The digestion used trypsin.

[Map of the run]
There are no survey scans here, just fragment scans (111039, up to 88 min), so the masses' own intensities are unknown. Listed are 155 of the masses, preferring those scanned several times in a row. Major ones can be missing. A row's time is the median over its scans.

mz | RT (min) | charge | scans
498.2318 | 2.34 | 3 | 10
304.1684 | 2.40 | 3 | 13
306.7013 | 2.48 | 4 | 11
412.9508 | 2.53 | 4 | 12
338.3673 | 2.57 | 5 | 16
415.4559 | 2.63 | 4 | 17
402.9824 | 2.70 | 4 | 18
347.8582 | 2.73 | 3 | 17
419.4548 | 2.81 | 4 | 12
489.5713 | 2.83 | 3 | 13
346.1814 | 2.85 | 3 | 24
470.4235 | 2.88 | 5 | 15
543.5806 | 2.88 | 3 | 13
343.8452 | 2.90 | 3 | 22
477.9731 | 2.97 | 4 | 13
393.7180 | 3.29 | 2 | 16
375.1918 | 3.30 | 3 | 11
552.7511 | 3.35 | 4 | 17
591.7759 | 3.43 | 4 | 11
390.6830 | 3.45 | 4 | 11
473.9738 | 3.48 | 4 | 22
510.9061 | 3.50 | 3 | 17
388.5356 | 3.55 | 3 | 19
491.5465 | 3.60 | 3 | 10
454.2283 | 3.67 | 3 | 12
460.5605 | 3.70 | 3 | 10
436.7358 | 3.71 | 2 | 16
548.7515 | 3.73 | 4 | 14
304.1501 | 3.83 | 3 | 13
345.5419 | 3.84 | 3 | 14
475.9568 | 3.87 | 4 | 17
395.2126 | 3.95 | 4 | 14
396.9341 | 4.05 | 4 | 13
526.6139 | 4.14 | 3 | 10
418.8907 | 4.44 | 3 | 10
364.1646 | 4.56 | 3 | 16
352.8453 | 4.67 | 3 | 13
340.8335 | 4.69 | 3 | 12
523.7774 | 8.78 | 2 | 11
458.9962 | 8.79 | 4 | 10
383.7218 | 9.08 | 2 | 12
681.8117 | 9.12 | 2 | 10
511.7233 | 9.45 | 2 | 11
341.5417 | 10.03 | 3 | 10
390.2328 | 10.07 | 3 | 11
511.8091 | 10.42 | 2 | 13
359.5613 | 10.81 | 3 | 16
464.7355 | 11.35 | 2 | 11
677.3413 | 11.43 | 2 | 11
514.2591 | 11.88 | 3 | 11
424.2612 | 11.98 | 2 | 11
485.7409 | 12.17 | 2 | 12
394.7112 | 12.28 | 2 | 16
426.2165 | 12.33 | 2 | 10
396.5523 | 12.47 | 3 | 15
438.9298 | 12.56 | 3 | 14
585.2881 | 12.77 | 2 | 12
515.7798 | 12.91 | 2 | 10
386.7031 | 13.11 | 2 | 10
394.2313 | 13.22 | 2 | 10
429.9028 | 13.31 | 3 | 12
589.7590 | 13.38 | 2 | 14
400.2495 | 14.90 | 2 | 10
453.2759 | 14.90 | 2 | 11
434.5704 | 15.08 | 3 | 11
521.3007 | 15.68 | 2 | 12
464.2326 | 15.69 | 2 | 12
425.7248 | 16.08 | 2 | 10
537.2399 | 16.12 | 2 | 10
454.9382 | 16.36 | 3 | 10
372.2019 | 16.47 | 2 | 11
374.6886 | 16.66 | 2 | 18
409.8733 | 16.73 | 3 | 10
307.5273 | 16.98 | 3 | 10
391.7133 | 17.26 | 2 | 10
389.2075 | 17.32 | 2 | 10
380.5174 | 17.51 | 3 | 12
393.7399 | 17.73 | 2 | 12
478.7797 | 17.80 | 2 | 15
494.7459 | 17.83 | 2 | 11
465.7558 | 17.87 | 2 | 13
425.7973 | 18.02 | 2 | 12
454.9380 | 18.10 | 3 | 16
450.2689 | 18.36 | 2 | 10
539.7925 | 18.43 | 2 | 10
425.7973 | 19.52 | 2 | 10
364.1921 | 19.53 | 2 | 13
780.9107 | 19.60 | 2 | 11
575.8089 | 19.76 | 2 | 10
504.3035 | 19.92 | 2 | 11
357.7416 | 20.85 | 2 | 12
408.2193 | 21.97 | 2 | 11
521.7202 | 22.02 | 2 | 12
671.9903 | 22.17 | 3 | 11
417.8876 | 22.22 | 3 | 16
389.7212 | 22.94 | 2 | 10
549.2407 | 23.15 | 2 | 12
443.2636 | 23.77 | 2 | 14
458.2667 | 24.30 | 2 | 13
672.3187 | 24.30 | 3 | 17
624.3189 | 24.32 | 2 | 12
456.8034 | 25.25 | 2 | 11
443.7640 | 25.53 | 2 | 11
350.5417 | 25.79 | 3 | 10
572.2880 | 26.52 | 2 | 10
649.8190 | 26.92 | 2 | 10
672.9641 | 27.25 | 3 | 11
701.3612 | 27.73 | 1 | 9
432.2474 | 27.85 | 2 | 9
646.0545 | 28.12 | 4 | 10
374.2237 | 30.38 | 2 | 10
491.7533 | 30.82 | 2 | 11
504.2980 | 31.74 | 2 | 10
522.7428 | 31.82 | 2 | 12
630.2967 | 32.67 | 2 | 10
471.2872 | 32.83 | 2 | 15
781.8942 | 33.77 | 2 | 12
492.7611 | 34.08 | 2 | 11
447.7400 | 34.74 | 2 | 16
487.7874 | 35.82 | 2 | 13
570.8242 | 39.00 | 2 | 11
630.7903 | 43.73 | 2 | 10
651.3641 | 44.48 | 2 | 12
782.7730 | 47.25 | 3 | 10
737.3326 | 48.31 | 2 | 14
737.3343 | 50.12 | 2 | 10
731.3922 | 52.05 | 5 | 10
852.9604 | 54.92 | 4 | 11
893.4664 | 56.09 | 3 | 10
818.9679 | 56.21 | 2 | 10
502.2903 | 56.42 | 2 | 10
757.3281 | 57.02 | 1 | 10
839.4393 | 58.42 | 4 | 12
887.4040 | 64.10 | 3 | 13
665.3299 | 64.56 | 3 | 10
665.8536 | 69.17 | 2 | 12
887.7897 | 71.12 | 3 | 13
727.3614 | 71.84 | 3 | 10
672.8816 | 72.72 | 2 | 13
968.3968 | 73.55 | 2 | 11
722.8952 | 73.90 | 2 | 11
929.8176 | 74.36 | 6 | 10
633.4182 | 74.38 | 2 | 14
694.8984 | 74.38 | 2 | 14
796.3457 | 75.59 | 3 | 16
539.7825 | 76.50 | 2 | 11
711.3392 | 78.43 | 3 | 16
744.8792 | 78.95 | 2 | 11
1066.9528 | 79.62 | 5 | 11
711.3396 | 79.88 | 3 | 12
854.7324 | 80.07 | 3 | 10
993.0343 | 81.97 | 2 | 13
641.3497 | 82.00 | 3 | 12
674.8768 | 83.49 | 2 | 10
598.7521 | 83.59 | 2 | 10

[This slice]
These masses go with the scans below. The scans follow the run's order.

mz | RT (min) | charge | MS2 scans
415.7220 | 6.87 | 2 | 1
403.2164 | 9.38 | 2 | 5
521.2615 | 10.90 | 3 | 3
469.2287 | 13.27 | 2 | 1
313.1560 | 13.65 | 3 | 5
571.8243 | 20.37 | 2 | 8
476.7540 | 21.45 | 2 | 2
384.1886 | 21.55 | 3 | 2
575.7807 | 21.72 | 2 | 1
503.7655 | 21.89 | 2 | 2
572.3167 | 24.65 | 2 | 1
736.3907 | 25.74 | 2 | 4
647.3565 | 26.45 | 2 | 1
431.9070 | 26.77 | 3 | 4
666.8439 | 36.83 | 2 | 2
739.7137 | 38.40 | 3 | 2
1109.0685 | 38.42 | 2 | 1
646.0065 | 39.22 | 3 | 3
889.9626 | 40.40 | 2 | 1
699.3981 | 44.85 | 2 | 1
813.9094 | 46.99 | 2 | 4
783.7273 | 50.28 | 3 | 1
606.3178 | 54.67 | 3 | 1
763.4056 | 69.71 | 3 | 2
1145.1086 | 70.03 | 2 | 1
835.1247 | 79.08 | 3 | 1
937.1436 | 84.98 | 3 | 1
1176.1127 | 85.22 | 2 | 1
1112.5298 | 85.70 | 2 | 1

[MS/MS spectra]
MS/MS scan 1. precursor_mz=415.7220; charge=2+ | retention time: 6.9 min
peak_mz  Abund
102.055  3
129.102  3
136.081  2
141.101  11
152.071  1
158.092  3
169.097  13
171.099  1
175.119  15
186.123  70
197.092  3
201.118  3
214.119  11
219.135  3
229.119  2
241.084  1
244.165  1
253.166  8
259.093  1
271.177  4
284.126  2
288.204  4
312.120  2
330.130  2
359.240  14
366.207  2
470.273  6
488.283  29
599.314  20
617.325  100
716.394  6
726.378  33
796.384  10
Peptide matches:
1) NVEEALR	confident
Peak annotations: [(102.055, "imm E"), (158.092, "y1-NH3"), (175.119, "y1"), (186.123, "a2"), (197.092, "b2-NH3"), (214.119, "b2"), (229.119, "internal VE"), (241.084, "internal EE-H2O"), (259.093, "internal EE"), (271.177, "y2-NH3"), (288.204, "y2"), (312.120, "internal EEA-H2O"), (330.130, "internal EEA"), (359.240, "y3"), (470.273, "y4-H2O"), (488.283, "y4"), (599.314, "y5-H2O"), (617.325, "y5"), (716.394, "y6")]

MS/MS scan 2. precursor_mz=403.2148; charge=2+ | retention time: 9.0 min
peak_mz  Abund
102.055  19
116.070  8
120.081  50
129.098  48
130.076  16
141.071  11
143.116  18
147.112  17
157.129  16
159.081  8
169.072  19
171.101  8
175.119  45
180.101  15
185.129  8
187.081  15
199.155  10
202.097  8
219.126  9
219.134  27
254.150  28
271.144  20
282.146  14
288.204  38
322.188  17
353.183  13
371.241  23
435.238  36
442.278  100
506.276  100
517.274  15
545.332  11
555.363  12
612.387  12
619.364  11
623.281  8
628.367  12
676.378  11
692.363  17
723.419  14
Peptide matches:
1) EGIAM[Oxidation]LR	confident
Peak annotations: [(102.055, "a1"), (175.119, "y1"), (282.146, "b3-H2O"), (288.204, "y2"), (353.183, "b4-H2O"), (371.241, "y3-CH4SO"), (435.238, "y3"), (442.278, "y4-CH4SO"), (506.276, "y4"), (555.363, "y5-CH4SO"), (612.387, "y6-CH4SO"), (619.364, "y5"), (676.378, "y6")]

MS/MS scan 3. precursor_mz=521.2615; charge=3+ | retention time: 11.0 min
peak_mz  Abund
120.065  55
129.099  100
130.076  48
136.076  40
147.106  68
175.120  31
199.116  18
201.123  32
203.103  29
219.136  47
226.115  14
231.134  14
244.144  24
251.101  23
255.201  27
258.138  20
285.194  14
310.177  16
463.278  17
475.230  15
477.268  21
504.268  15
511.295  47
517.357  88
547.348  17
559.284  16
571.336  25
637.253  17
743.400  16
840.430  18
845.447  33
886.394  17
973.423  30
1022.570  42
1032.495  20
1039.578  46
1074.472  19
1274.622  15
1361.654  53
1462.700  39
Peptide matches:
1) VTSLEQERDDLEK	fairly confident
Peak annotations: [(201.123, "b2"), (504.268, "y4"), (1032.495, "y8"), (1274.622, "y10"), (1361.654, "y11"), (1462.700, "y12")]

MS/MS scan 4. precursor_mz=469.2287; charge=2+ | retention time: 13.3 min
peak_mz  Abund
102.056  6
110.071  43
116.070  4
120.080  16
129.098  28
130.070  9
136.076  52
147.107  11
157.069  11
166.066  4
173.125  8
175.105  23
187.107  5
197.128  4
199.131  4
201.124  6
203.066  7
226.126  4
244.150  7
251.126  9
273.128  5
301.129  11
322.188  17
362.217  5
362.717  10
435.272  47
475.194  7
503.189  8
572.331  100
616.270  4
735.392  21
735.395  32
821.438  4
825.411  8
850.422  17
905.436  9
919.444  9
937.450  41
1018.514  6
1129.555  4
Peptide matches:
1) SDYHLFR	confident
Peak annotations: [(110.071, "imm H"), (120.080, "imm F"), (136.076, "imm Y"), (203.066, "b2"), (301.129, "internal YH"), (322.188, "y2"), (435.272, "y3"), (475.194, "a4"), (503.189, "b4"), (572.331, "y4"), (616.270, "b5"), (735.392, "y5"), (850.422, "y6"), (937.450, "p")]

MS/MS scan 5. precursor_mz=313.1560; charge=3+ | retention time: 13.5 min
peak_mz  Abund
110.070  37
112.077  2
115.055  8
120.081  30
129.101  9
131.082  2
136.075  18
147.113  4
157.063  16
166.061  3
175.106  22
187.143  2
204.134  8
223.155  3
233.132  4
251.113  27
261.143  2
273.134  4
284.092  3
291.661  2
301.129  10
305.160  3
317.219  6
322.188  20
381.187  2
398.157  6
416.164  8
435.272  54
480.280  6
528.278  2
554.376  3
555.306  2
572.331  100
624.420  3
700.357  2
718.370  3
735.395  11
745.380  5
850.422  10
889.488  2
The same neutral mass as scan 4, in a different charge state and at about the same time. Shared peaks include scan 4's y2, y3, y4, y5 and y6.
Peptide matches:
1) SDYHLFR	confident
Peak annotations: [(110.070, "imm H"), (120.081, "imm F"), (136.075, "imm Y"), (273.134, "internal YH-CO"), (301.129, "internal YH"), (305.160, "y2-NH3"), (322.188, "y2"), (435.272, "y3"), (555.306, "y4-NH3"), (572.331, "y4"), (718.370, "y5-NH3"), (735.395, "y5"), (850.422, "y6")]

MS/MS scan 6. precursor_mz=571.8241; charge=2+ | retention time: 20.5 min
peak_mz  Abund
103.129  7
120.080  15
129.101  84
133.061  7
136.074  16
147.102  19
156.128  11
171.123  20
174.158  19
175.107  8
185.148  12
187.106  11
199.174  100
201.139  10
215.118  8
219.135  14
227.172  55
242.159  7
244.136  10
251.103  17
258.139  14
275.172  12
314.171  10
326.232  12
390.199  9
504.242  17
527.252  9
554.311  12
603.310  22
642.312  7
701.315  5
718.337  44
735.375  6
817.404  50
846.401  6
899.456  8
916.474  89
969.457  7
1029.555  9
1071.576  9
Peptide matches:
1) IIVVDVNDQK	confident
Peak annotations: [(129.101, "y1-H2O"), (275.172, "y2"), (314.171, "internal VVD"), (390.199, "y3"), (504.242, "y4"), (603.310, "y5"), (701.315, "y6-NH3"), (718.337, "y6"), (817.404, "y7"), (899.456, "y8-NH3"), (916.474, "y8"), (1029.555, "y9")]

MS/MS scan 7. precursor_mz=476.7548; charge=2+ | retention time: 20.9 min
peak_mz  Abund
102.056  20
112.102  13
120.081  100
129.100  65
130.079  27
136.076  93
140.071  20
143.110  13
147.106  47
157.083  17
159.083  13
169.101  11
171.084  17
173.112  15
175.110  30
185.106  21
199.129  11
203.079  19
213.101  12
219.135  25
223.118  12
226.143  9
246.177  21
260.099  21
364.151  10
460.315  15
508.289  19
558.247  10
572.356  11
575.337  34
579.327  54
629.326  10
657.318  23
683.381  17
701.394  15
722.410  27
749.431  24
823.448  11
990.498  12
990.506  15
Peptide matches:
1) ETFDTIVK	confident
Peak annotations: [(102.056, "a1"), (120.081, "imm F"), (129.100, "y1-H2O"), (246.177, "y2"), (364.151, "internal TFD"), (460.315, "y4"), (575.337, "y5"), (722.410, "y6"), (823.448, "y7")]

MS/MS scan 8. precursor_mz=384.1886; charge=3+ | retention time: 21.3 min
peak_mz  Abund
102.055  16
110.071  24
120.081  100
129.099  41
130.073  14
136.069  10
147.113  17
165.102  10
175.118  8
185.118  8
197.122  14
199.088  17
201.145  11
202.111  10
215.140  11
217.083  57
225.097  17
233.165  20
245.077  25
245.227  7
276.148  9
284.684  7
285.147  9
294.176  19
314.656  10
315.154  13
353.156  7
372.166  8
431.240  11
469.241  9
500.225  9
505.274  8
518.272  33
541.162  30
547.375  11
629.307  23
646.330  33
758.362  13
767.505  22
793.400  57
Peptide matches:
1) DELFQSHFK	confident
Peak annotations: [(102.055, "imm E"), (110.071, "imm H"), (120.081, "imm F"), (147.113, "y1"), (217.083, "a2"), (225.097, "internal SH"), (245.077, "b2"), (315.154, "y5-NH3^2+"), (353.156, "internal QSH"), (372.166, "internal SHF"), (431.240, "y3"), (500.225, "internal FQSH"), (518.272, "y4"), (629.307, "y5-NH3"), (646.330, "y5"), (793.400, "y6")]

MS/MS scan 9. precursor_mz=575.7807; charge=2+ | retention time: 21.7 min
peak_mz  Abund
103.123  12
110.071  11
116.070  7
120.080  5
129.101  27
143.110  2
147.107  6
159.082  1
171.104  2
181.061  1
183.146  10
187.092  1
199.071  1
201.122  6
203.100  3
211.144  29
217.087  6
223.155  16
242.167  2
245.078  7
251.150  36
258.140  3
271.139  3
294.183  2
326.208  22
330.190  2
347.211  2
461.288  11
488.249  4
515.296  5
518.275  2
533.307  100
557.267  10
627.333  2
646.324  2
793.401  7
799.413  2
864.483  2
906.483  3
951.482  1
The same neutral mass as scan 8, in a different charge state and at about the same time. Shared peaks include scan 8's b2, y4, y5 and y6.
Peptide matches:
1) DELFQSHFK	fairly confident
Peak annotations: [(110.071, "imm H"), (120.080, "imm F"), (129.101, "y1-H2O"), (245.078, "b2"), (294.183, "y2"), (518.275, "y4"), (646.324, "y5"), (793.401, "y6"), (906.483, "y7")]

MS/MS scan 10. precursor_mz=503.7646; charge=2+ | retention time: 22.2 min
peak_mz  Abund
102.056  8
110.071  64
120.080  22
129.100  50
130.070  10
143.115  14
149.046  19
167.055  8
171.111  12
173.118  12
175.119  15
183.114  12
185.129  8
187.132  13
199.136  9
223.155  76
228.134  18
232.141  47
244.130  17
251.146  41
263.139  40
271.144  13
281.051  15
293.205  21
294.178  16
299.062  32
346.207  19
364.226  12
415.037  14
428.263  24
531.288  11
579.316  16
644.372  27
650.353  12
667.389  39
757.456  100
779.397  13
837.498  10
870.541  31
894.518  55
Peptide matches:
1) LNEAGIDFK	fairly confident
Peak annotations: [(102.056, "imm E"), (120.080, "imm F"), (228.134, "b2"), (579.316, "y5"), (650.353, "y6"), (779.397, "y7")]
Apparently also in the isolation window: HIILLADGR/2 at m/z 504.30, with y1 175.119, y2 232.141, y5 531.288, y6 644.372, y7 757.456, y8 870.541

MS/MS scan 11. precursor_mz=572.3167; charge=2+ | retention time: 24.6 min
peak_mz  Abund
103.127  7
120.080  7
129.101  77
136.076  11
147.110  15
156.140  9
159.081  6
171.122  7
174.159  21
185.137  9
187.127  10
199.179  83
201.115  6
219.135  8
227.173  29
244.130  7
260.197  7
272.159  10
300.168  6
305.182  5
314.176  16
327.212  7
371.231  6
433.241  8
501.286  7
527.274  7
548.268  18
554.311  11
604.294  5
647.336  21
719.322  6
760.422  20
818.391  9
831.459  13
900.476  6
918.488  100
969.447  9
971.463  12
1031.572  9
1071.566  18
Against scan 6, the neutral mass is about 0.99 Da heavier. Moved by the same mass: scan 6's y5 to 604.294, y6 to 719.322, y7 to 818.391.
Peptide matches:
1) IIVVDVN[Deamidated]DQK	tentative
2) IIVVDVNDQ[Deamidated]K	doubtful
Peak annotations, assuming the first: [(129.101, "y1-H2O"), (147.110, "y1"), (199.179, "a2"), (227.173, "b2"), (604.294, "y5"), (719.322, "y6"), (818.391, "y7")]

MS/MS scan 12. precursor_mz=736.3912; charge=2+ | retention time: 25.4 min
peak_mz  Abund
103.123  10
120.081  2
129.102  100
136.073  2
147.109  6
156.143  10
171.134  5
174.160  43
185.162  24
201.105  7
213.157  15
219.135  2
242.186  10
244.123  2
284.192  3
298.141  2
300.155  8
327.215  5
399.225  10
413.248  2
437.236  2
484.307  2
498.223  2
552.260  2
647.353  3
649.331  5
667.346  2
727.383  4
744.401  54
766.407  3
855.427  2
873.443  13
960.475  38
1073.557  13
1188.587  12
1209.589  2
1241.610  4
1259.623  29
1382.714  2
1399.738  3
Peptide matches:
1) VIADLSEPSASINR	confident
Peak annotations: [(185.162, "a2"), (213.157, "b2"), (300.155, "internal IAD"), (399.225, "b4"), (647.353, "y6"), (727.383, "p-H2O^2+"), (744.401, "y7"), (855.427, "y8-H2O"), (873.443, "y8"), (960.475, "y9"), (1073.557, "y10"), (1188.587, "y11"), (1241.610, "y12-H2O"), (1259.623, "y12")]

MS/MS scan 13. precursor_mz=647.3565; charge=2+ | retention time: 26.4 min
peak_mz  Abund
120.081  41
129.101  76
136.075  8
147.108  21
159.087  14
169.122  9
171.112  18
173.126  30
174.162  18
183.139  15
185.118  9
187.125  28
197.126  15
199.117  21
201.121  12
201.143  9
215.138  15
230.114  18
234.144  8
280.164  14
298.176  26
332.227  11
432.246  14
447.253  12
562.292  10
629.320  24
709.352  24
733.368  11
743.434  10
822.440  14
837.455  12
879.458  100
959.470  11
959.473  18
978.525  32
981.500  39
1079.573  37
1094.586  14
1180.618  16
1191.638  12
Peptide matches:
1) LTTVGLFDDGKK	confident
Peak annotations: [(120.081, "imm F"), (129.101, "y1-H2O"), (171.112, "internal GL"), (197.126, "b2-H2O"), (215.138, "b2"), (298.176, "b3-H2O"), (332.227, "y3"), (447.253, "y4"), (562.292, "y5"), (709.352, "y6"), (822.440, "y7"), (879.458, "y8"), (978.525, "y9"), (1079.573, "y10"), (1180.618, "y11")]

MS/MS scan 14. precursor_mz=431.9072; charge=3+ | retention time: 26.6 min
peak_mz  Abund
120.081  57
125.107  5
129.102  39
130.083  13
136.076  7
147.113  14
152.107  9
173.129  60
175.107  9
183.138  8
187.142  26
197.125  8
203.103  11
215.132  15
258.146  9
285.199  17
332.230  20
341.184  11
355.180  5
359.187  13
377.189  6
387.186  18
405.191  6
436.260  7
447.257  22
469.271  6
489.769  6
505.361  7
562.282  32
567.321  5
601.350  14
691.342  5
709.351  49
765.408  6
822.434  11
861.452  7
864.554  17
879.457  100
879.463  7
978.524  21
Same neutral mass as scan 13, in a different charge state and at about the same time. The peaks in common include scan 13's y3, y4, y5, y6, y7, y8 and y9.
Peptide matches:
1) LTTVGLFDDGKK	confident
Peak annotations: [(120.081, "imm F"), (129.102, "y1-H2O"), (147.113, "y1"), (175.107, "internal TT-CO"), (187.142, "a2"), (203.103, "internal TT"), (258.146, "internal TVG"), (332.230, "y3"), (355.180, "y6^2+"), (447.257, "y4"), (489.769, "y9^2+"), (562.282, "y5"), (691.342, "y6-H2O"), (709.351, "y6"), (822.434, "y7"), (861.452, "y8-H2O"), (879.457, "y8"), (978.524, "y9")]

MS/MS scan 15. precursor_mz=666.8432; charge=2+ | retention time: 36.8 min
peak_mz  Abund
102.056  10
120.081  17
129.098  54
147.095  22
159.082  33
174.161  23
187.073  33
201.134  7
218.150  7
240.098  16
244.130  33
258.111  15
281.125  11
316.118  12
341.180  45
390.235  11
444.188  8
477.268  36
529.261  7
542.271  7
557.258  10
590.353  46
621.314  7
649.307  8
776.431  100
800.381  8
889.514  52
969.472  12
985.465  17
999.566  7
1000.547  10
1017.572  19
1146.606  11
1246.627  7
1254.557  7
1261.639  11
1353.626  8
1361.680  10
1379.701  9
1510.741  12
Peptide matches:
1) GEEQLWLSTAAK	confident
Peak annotations: [(102.056, "imm E"), (187.073, "b2"), (218.150, "y2"), (240.098, "internal EQ-H2O"), (244.130, "internal TAA"), (258.111, "internal EQ"), (316.118, "b3"), (390.235, "y4"), (477.268, "y5"), (529.261, "a5"), (557.258, "b5"), (590.353, "y6"), (776.431, "y7"), (889.514, "y8"), (999.566, "y9-H2O"), (1000.547, "y9-NH3"), (1017.572, "y9"), (1146.606, "y10")]

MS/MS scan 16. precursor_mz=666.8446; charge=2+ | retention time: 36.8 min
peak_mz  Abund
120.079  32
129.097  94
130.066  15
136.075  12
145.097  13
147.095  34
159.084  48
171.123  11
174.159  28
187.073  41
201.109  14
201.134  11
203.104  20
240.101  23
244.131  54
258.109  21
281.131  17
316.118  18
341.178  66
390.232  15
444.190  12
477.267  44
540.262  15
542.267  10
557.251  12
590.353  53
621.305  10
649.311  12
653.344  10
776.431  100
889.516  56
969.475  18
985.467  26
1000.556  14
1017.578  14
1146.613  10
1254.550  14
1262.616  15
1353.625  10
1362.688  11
The same precursor as scan 15 and at about the same time. Recurring here: scan 15's b5, y4, y5, y6, y7, y8, y9 and y10.
Peptide matches:
1) GEEQLWLSTAAK	confident
Peak annotations: [(187.073, "b2"), (244.131, "internal TAA"), (316.118, "b3"), (390.232, "y4"), (477.267, "y5"), (557.251, "b5"), (590.353, "y6"), (776.431, "y7"), (889.516, "y8"), (1000.556, "y9-NH3"), (1017.578, "y9"), (1146.613, "y10")]

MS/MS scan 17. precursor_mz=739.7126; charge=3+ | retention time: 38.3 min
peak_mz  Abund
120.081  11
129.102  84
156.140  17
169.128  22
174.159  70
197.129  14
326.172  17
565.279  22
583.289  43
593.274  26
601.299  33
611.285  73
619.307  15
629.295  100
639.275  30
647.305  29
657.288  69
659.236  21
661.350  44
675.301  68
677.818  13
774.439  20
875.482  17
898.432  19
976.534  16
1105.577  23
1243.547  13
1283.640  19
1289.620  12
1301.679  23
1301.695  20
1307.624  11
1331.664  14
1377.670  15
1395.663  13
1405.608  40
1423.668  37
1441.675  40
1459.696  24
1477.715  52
Peptide matches:
1) EVQQSGSTVPVETTIGEAVASK	fairly confident
Peak annotations: [(129.102, "y1-H2O"), (326.172, "internal PVE"), (601.299, "a6"), (611.285, "b6-H2O"), (629.295, "b6"), (661.350, "y7"), (774.439, "y8"), (875.482, "y9"), (898.432, "b9-H2O"), (976.534, "y10"), (1105.577, "y11"), (1301.695, "y13")]

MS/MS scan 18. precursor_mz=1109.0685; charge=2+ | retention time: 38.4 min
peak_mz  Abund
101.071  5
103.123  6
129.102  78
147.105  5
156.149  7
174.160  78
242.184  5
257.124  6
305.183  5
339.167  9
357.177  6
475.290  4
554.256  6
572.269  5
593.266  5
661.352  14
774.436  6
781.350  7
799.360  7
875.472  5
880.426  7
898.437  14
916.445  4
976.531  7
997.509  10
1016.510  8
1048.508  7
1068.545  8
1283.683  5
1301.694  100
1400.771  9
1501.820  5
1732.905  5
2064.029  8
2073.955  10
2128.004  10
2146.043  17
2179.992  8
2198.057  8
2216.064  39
Same neutral mass as scan 17, in a different charge state and at about the same time. Recurring here: that scan's y7, y8, y9, y10 and y13.
Peptide matches:
1) EVQQSGSTVPVETTIGEAVASK	confident
Peak annotations: [(101.071, "imm Q"), (129.102, "y1-H2O"), (305.183, "y3"), (339.167, "b3-H2O"), (357.177, "b3"), (475.290, "y5"), (554.256, "b5-H2O"), (572.269, "b5"), (661.352, "y7"), (774.436, "y8"), (799.360, "b8-H2O"), (875.472, "y9"), (898.437, "b9-H2O"), (916.445, "b9"), (976.531, "y10"), (1283.683, "y13-H2O"), (1301.694, "y13"), (1400.771, "y14"), (1501.820, "y15"), (1732.905, "y18")]

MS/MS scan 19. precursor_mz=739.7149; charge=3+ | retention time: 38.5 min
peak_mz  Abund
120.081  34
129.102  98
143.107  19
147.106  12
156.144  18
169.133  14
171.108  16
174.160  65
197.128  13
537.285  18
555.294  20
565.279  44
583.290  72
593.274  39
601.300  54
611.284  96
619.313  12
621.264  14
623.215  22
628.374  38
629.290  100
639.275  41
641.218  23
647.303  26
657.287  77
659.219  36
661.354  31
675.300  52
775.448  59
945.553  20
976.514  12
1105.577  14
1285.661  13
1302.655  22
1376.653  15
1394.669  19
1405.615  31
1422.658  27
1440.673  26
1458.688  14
Same precursor as scan 17 and at about the same time. Recurring here: scan 17's b6, y7, y10 and y11.
Peptide matches:
1) EVQQSGSTVPVETTIGEAVASK	tentative
Peak annotations: [(129.102, "y1-H2O"), (611.284, "b6-H2O"), (629.290, "b6"), (661.354, "y7"), (976.514, "y10"), (1105.577, "y11")]

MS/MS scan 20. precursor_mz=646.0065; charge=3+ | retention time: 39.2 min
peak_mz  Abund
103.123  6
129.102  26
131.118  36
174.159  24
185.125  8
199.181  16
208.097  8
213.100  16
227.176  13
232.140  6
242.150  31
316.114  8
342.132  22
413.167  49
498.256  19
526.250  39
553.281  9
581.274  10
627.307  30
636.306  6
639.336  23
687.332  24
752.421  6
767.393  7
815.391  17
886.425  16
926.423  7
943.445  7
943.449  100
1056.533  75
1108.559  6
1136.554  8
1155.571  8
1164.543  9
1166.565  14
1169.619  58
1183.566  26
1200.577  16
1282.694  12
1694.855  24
Peptide matches:
1) IQPDEAIILGAQGNFHGR	confident
Peak annotations: [(199.181, "internal II-CO"), (227.176, "internal II"), (232.140, "y2"), (242.150, "b2"), (316.114, "internal DEA"), (342.132, "internal PDE"), (413.167, "internal PDEA"), (498.256, "y4-H2O"), (526.250, "internal PDEAI"), (636.306, "b6-H2O"), (639.336, "internal PDEAII"), (687.332, "y6"), (767.393, "b7"), (815.391, "y7"), (886.425, "y8"), (926.423, "y9-NH3"), (943.449, "y9"), (1056.533, "y10"), (1169.619, "y11"), (1282.694, "y12"), (1694.855, "y16")]

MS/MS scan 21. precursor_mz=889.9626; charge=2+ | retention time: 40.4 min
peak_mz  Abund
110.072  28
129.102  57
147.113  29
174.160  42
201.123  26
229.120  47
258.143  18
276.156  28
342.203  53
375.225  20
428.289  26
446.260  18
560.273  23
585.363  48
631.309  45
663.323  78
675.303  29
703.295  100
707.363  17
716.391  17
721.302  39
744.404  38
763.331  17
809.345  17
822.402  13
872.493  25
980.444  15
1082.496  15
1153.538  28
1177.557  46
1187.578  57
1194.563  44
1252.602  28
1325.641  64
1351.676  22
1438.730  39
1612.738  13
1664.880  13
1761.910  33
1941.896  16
Peptide matches:
1) DILLHDDVDGTPLVEK	confident
Peak annotations: [(110.072, "imm H"), (129.102, "y1-H2O"), (147.113, "y1"), (201.123, "a2"), (229.120, "b2"), (258.143, "y2-H2O"), (276.156, "y2"), (342.203, "b3"), (375.225, "y3"), (585.363, "y5"), (707.363, "b6"), (822.402, "b7"), (1187.578, "y11"), (1194.563, "b11")]
Apparently also in the isolation window: ATGTVVVADTGDFESIAK/2 at m/z 890.95, with y10 1082.496, y11 1153.538, y12 1252.602, y13 1351.676

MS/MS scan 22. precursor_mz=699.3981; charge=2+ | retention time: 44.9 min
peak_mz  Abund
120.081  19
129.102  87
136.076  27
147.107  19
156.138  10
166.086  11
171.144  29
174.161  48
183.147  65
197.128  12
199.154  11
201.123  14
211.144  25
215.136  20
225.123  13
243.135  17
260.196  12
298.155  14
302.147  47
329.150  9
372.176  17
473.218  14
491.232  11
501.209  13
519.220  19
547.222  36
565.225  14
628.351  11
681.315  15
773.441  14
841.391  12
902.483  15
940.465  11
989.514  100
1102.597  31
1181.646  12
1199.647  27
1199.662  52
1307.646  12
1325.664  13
Peptide matches:
1) VVPLSEGDIEVLK	confident
Peak annotations: [(129.102, "y1-H2O"), (260.196, "y2"), (773.441, "y7"), (902.483, "y8"), (989.514, "y9"), (1102.597, "y10"), (1181.646, "y11-H2O"), (1199.647, "y11")]

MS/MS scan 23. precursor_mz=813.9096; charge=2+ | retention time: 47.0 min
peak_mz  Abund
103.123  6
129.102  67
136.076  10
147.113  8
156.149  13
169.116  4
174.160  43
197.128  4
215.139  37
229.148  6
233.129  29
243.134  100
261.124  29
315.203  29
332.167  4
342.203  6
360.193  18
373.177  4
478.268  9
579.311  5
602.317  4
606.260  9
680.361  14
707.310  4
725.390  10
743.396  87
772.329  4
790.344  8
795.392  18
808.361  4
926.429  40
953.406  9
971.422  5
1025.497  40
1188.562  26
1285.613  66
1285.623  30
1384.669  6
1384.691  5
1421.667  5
Peptide matches:
1) LEVPYVMDTTYPAK	confident
Peak annotations: [(129.102, "y1-H2O"), (136.076, "imm Y"), (147.113, "y1"), (197.128, "internal VP"), (215.139, "a2"), (233.129, "internal PY-CO"), (243.134, "b2"), (261.124, "internal PY"), (315.203, "y3"), (342.203, "b3"), (360.193, "internal VPY"), (478.268, "y4"), (579.311, "y5"), (602.317, "b5"), (606.260, "internal PYVMD"), (680.361, "y6"), (707.310, "internal PYVMDT"), (795.392, "y7"), (926.429, "y8"), (1025.497, "y9"), (1188.562, "y10"), (1285.613, "y11"), (1384.691, "y12")]

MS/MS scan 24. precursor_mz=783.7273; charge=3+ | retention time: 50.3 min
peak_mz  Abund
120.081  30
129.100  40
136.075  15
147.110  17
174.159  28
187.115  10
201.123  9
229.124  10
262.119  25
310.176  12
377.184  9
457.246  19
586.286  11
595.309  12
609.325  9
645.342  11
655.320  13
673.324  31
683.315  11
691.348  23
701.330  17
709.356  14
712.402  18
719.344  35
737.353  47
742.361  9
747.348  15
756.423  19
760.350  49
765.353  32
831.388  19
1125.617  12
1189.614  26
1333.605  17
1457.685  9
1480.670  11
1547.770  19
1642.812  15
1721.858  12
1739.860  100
Peptide matches:
1) FNVTFPPGDQLHTAETGEFLK picked at isotope +1	tentative
Peak annotations: [(120.081, "imm F"), (147.110, "y1"), (262.119, "b2"), (719.344, "b13-NH3^2+"), (1642.812, "y15"), (1721.858, "y16-H2O"), (1739.860, "y16")]

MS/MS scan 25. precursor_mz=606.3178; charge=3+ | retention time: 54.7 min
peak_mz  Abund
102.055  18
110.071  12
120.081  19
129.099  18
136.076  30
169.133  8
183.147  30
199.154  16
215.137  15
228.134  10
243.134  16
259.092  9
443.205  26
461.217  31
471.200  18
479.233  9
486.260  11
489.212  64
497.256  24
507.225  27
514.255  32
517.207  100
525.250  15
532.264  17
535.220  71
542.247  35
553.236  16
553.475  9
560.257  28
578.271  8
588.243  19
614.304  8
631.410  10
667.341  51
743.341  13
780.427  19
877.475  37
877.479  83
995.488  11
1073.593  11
Peptide matches:
1) EIIEEEPVPILDTYR picked at isotope +1	fairly confident
Peak annotations: [(102.055, "a1"), (136.076, "imm Y"), (215.137, "a2"), (243.134, "b2"), (614.304, "b5"), (667.341, "y5"), (743.341, "b6"), (780.427, "y6"), (877.479, "y7"), (1073.593, "y9")]

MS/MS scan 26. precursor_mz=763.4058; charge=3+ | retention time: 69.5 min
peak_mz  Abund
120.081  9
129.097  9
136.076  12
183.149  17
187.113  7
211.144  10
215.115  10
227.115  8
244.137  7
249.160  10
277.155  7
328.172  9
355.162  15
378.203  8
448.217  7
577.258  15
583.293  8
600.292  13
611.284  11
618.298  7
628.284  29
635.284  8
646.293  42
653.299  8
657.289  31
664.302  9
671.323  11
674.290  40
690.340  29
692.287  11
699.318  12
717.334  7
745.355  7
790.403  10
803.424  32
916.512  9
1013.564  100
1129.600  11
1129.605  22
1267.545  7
Peptide matches:
1) IYTISETPEQLPILIEDASR	fairly confident
Peak annotations: [(136.076, "imm Y"), (249.160, "a2"), (277.155, "b2"), (355.162, "internal PEQ"), (378.203, "b3"), (448.217, "y4"), (577.258, "y5"), (690.340, "y6"), (790.403, "b7-H2O"), (803.424, "y7"), (916.512, "y8"), (1013.564, "y9")]

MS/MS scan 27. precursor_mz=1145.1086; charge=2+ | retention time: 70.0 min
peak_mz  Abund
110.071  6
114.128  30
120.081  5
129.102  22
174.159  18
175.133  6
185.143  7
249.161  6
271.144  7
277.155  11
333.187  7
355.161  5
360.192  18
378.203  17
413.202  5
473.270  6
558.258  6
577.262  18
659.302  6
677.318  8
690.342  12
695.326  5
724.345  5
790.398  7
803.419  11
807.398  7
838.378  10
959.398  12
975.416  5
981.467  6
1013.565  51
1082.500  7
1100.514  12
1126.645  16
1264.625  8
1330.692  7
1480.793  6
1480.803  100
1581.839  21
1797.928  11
Peptide matches:
1) IYTISETPEQLPILIEDASR picked at isotope +1	confident
Peak annotations: [(249.161, "a2"), (277.155, "b2"), (333.187, "y3"), (355.161, "internal PEQ"), (360.192, "b3-H2O"), (378.203, "b3"), (577.262, "y5"), (690.342, "y6"), (790.398, "b7-H2O"), (803.419, "y7"), (1013.565, "y9"), (1126.645, "y10"), (1480.803, "y13"), (1581.839, "y14"), (1797.928, "y16")]

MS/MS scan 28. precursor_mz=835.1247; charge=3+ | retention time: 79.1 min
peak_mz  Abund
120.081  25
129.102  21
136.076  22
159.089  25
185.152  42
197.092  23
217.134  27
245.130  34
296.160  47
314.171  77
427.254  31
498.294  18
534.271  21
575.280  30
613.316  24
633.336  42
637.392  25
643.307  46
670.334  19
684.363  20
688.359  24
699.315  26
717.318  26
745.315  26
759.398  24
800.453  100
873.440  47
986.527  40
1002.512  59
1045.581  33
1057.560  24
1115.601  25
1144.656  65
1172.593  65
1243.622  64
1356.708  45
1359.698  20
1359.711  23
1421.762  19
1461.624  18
Peptide matches:
1) VIWIPHVEAVPFISDPSGILEGK	tentative
Peak annotations: [(120.081, "imm F"), (129.102, "y1-H2O"), (159.089, "imm W"), (534.271, "internal PHVEA"), (633.336, "internal PHVEAV"), (800.453, "y8"), (1002.512, "y10"), (1045.581, "b9"), (1115.601, "y11"), (1144.656, "b10"), (1359.711, "y13")]

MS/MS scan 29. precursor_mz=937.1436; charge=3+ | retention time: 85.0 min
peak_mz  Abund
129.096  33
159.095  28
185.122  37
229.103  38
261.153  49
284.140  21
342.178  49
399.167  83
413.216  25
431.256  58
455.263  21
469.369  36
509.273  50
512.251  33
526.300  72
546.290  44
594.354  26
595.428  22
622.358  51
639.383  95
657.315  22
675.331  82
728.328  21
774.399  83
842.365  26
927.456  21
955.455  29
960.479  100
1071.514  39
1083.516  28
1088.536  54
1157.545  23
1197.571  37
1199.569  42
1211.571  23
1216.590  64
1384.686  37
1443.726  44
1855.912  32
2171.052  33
Peptide matches:
1) AIINNIPWDISEGGIQQWVEDGLNK	confident
Peak annotations: [(261.153, "y2"), (284.140, "internal PW"), (342.178, "internal INN"), (399.167, "internal PWD"), (431.256, "y4"), (455.263, "internal IINN"), (509.273, "b5-NH3"), (512.251, "internal IPWD"), (526.300, "b5"), (546.290, "y5"), (622.358, "b6-NH3"), (639.383, "b6"), (657.315, "y6-H2O"), (675.331, "y6"), (728.328, "internal PWDISE"), (774.399, "y7"), (960.479, "y8"), (1071.514, "y9-NH3"), (1088.536, "y9"), (1199.569, "y21^2+"), (1216.590, "y10"), (1443.726, "y13"), (2171.052, "y19")]

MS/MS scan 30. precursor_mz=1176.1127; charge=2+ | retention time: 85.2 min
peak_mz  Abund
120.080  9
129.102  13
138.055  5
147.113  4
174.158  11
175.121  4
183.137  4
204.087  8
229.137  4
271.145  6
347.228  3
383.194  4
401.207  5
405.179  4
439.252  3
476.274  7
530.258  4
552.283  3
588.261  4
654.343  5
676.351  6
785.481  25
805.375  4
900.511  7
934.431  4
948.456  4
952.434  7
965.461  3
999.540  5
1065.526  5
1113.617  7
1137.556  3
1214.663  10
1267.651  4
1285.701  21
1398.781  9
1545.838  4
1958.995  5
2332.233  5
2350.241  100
Peptide matches:
1) AVTEFEQFIATNVDPLVELSK picked at isotope +1	confident
Peak annotations: [(120.080, "imm F"), (129.102, "y1-H2O"), (147.113, "y1"), (347.228, "y3"), (383.194, "b4-H2O"), (401.207, "b4"), (405.179, "internal FEQ"), (476.274, "y4"), (530.258, "b5-H2O"), (785.481, "y7"), (805.375, "b7"), (900.511, "y8"), (934.431, "b8-H2O"), (952.434, "b8"), (1065.526, "b9"), (1113.617, "y10"), (1214.663, "y11"), (1285.701, "y12"), (1398.781, "y13"), (1545.838, "y14")]

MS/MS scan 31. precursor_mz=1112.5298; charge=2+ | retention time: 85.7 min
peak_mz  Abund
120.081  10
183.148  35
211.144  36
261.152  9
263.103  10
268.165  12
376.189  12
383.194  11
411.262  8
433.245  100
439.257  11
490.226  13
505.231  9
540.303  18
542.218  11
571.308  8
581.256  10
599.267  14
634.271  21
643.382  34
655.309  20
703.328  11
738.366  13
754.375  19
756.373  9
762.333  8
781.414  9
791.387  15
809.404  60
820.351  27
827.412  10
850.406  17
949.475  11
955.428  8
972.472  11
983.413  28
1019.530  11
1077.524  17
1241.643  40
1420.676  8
Peptide matches:
1) DFIEEWYPEGVSEPLPLGF	fairly confident
Peak annotations: [(120.081, "imm F"), (263.103, "b2"), (268.165, "internal PLG"), (376.189, "b3"), (383.194, "internal PEGV"), (433.245, "y4"), (505.231, "b4"), (599.267, "internal PEGVSE"), (634.271, "b5"), (643.382, "y6"), (820.351, "b6"), (983.413, "b7"), (1241.643, "y12")]

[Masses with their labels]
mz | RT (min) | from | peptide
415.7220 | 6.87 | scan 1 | NVEEALR
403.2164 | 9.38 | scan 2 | EGIAM[Oxidation]LR
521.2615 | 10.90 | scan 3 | VTSLEQERDDLEK
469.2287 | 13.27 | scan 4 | SDYHLFR
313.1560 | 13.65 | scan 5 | SDYHLFR
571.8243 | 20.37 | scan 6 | IIVVDVNDQK
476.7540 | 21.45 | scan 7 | ETFDTIVK
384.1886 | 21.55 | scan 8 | DELFQSHFK
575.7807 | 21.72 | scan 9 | DELFQSHFK
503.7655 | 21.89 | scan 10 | LNEAGIDFK
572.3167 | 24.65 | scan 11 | IIVVDVN[Deamidated]DQK (uncertain)
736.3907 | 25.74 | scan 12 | VIADLSEPSASINR
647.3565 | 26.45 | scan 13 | LTTVGLFDDGKK
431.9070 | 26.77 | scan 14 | LTTVGLFDDGKK
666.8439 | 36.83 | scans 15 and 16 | GEEQLWLSTAAK
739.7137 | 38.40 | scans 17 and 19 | EVQQSGSTVPVETTIGEAVASK
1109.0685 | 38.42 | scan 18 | EVQQSGSTVPVETTIGEAVASK
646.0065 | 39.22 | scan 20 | IQPDEAIILGAQGNFHGR
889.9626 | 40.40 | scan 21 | DILLHDDVDGTPLVEK
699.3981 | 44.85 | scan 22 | VVPLSEGDIEVLK
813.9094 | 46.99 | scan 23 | LEVPYVMDTTYPAK
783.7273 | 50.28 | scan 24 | FNVTFPPGDQLHTAETGEFLK picked at isotope +1 (only a guess)
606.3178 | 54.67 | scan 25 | EIIEEEPVPILDTYR picked at isotope +1
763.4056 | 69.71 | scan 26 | IYTISETPEQLPILIEDASR
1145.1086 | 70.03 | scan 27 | IYTISETPEQLPILIEDASR picked at isotope +1
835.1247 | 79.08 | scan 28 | VIWIPHVEAVPFISDPSGILEGK (uncertain)
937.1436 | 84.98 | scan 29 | AIINNIPWDISEGGIQQWVEDGLNK
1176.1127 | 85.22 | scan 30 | AVTEFEQFIATNVDPLVELSK picked at isotope +1
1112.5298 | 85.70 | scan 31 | DFIEEWYPEGVSEPLPLGF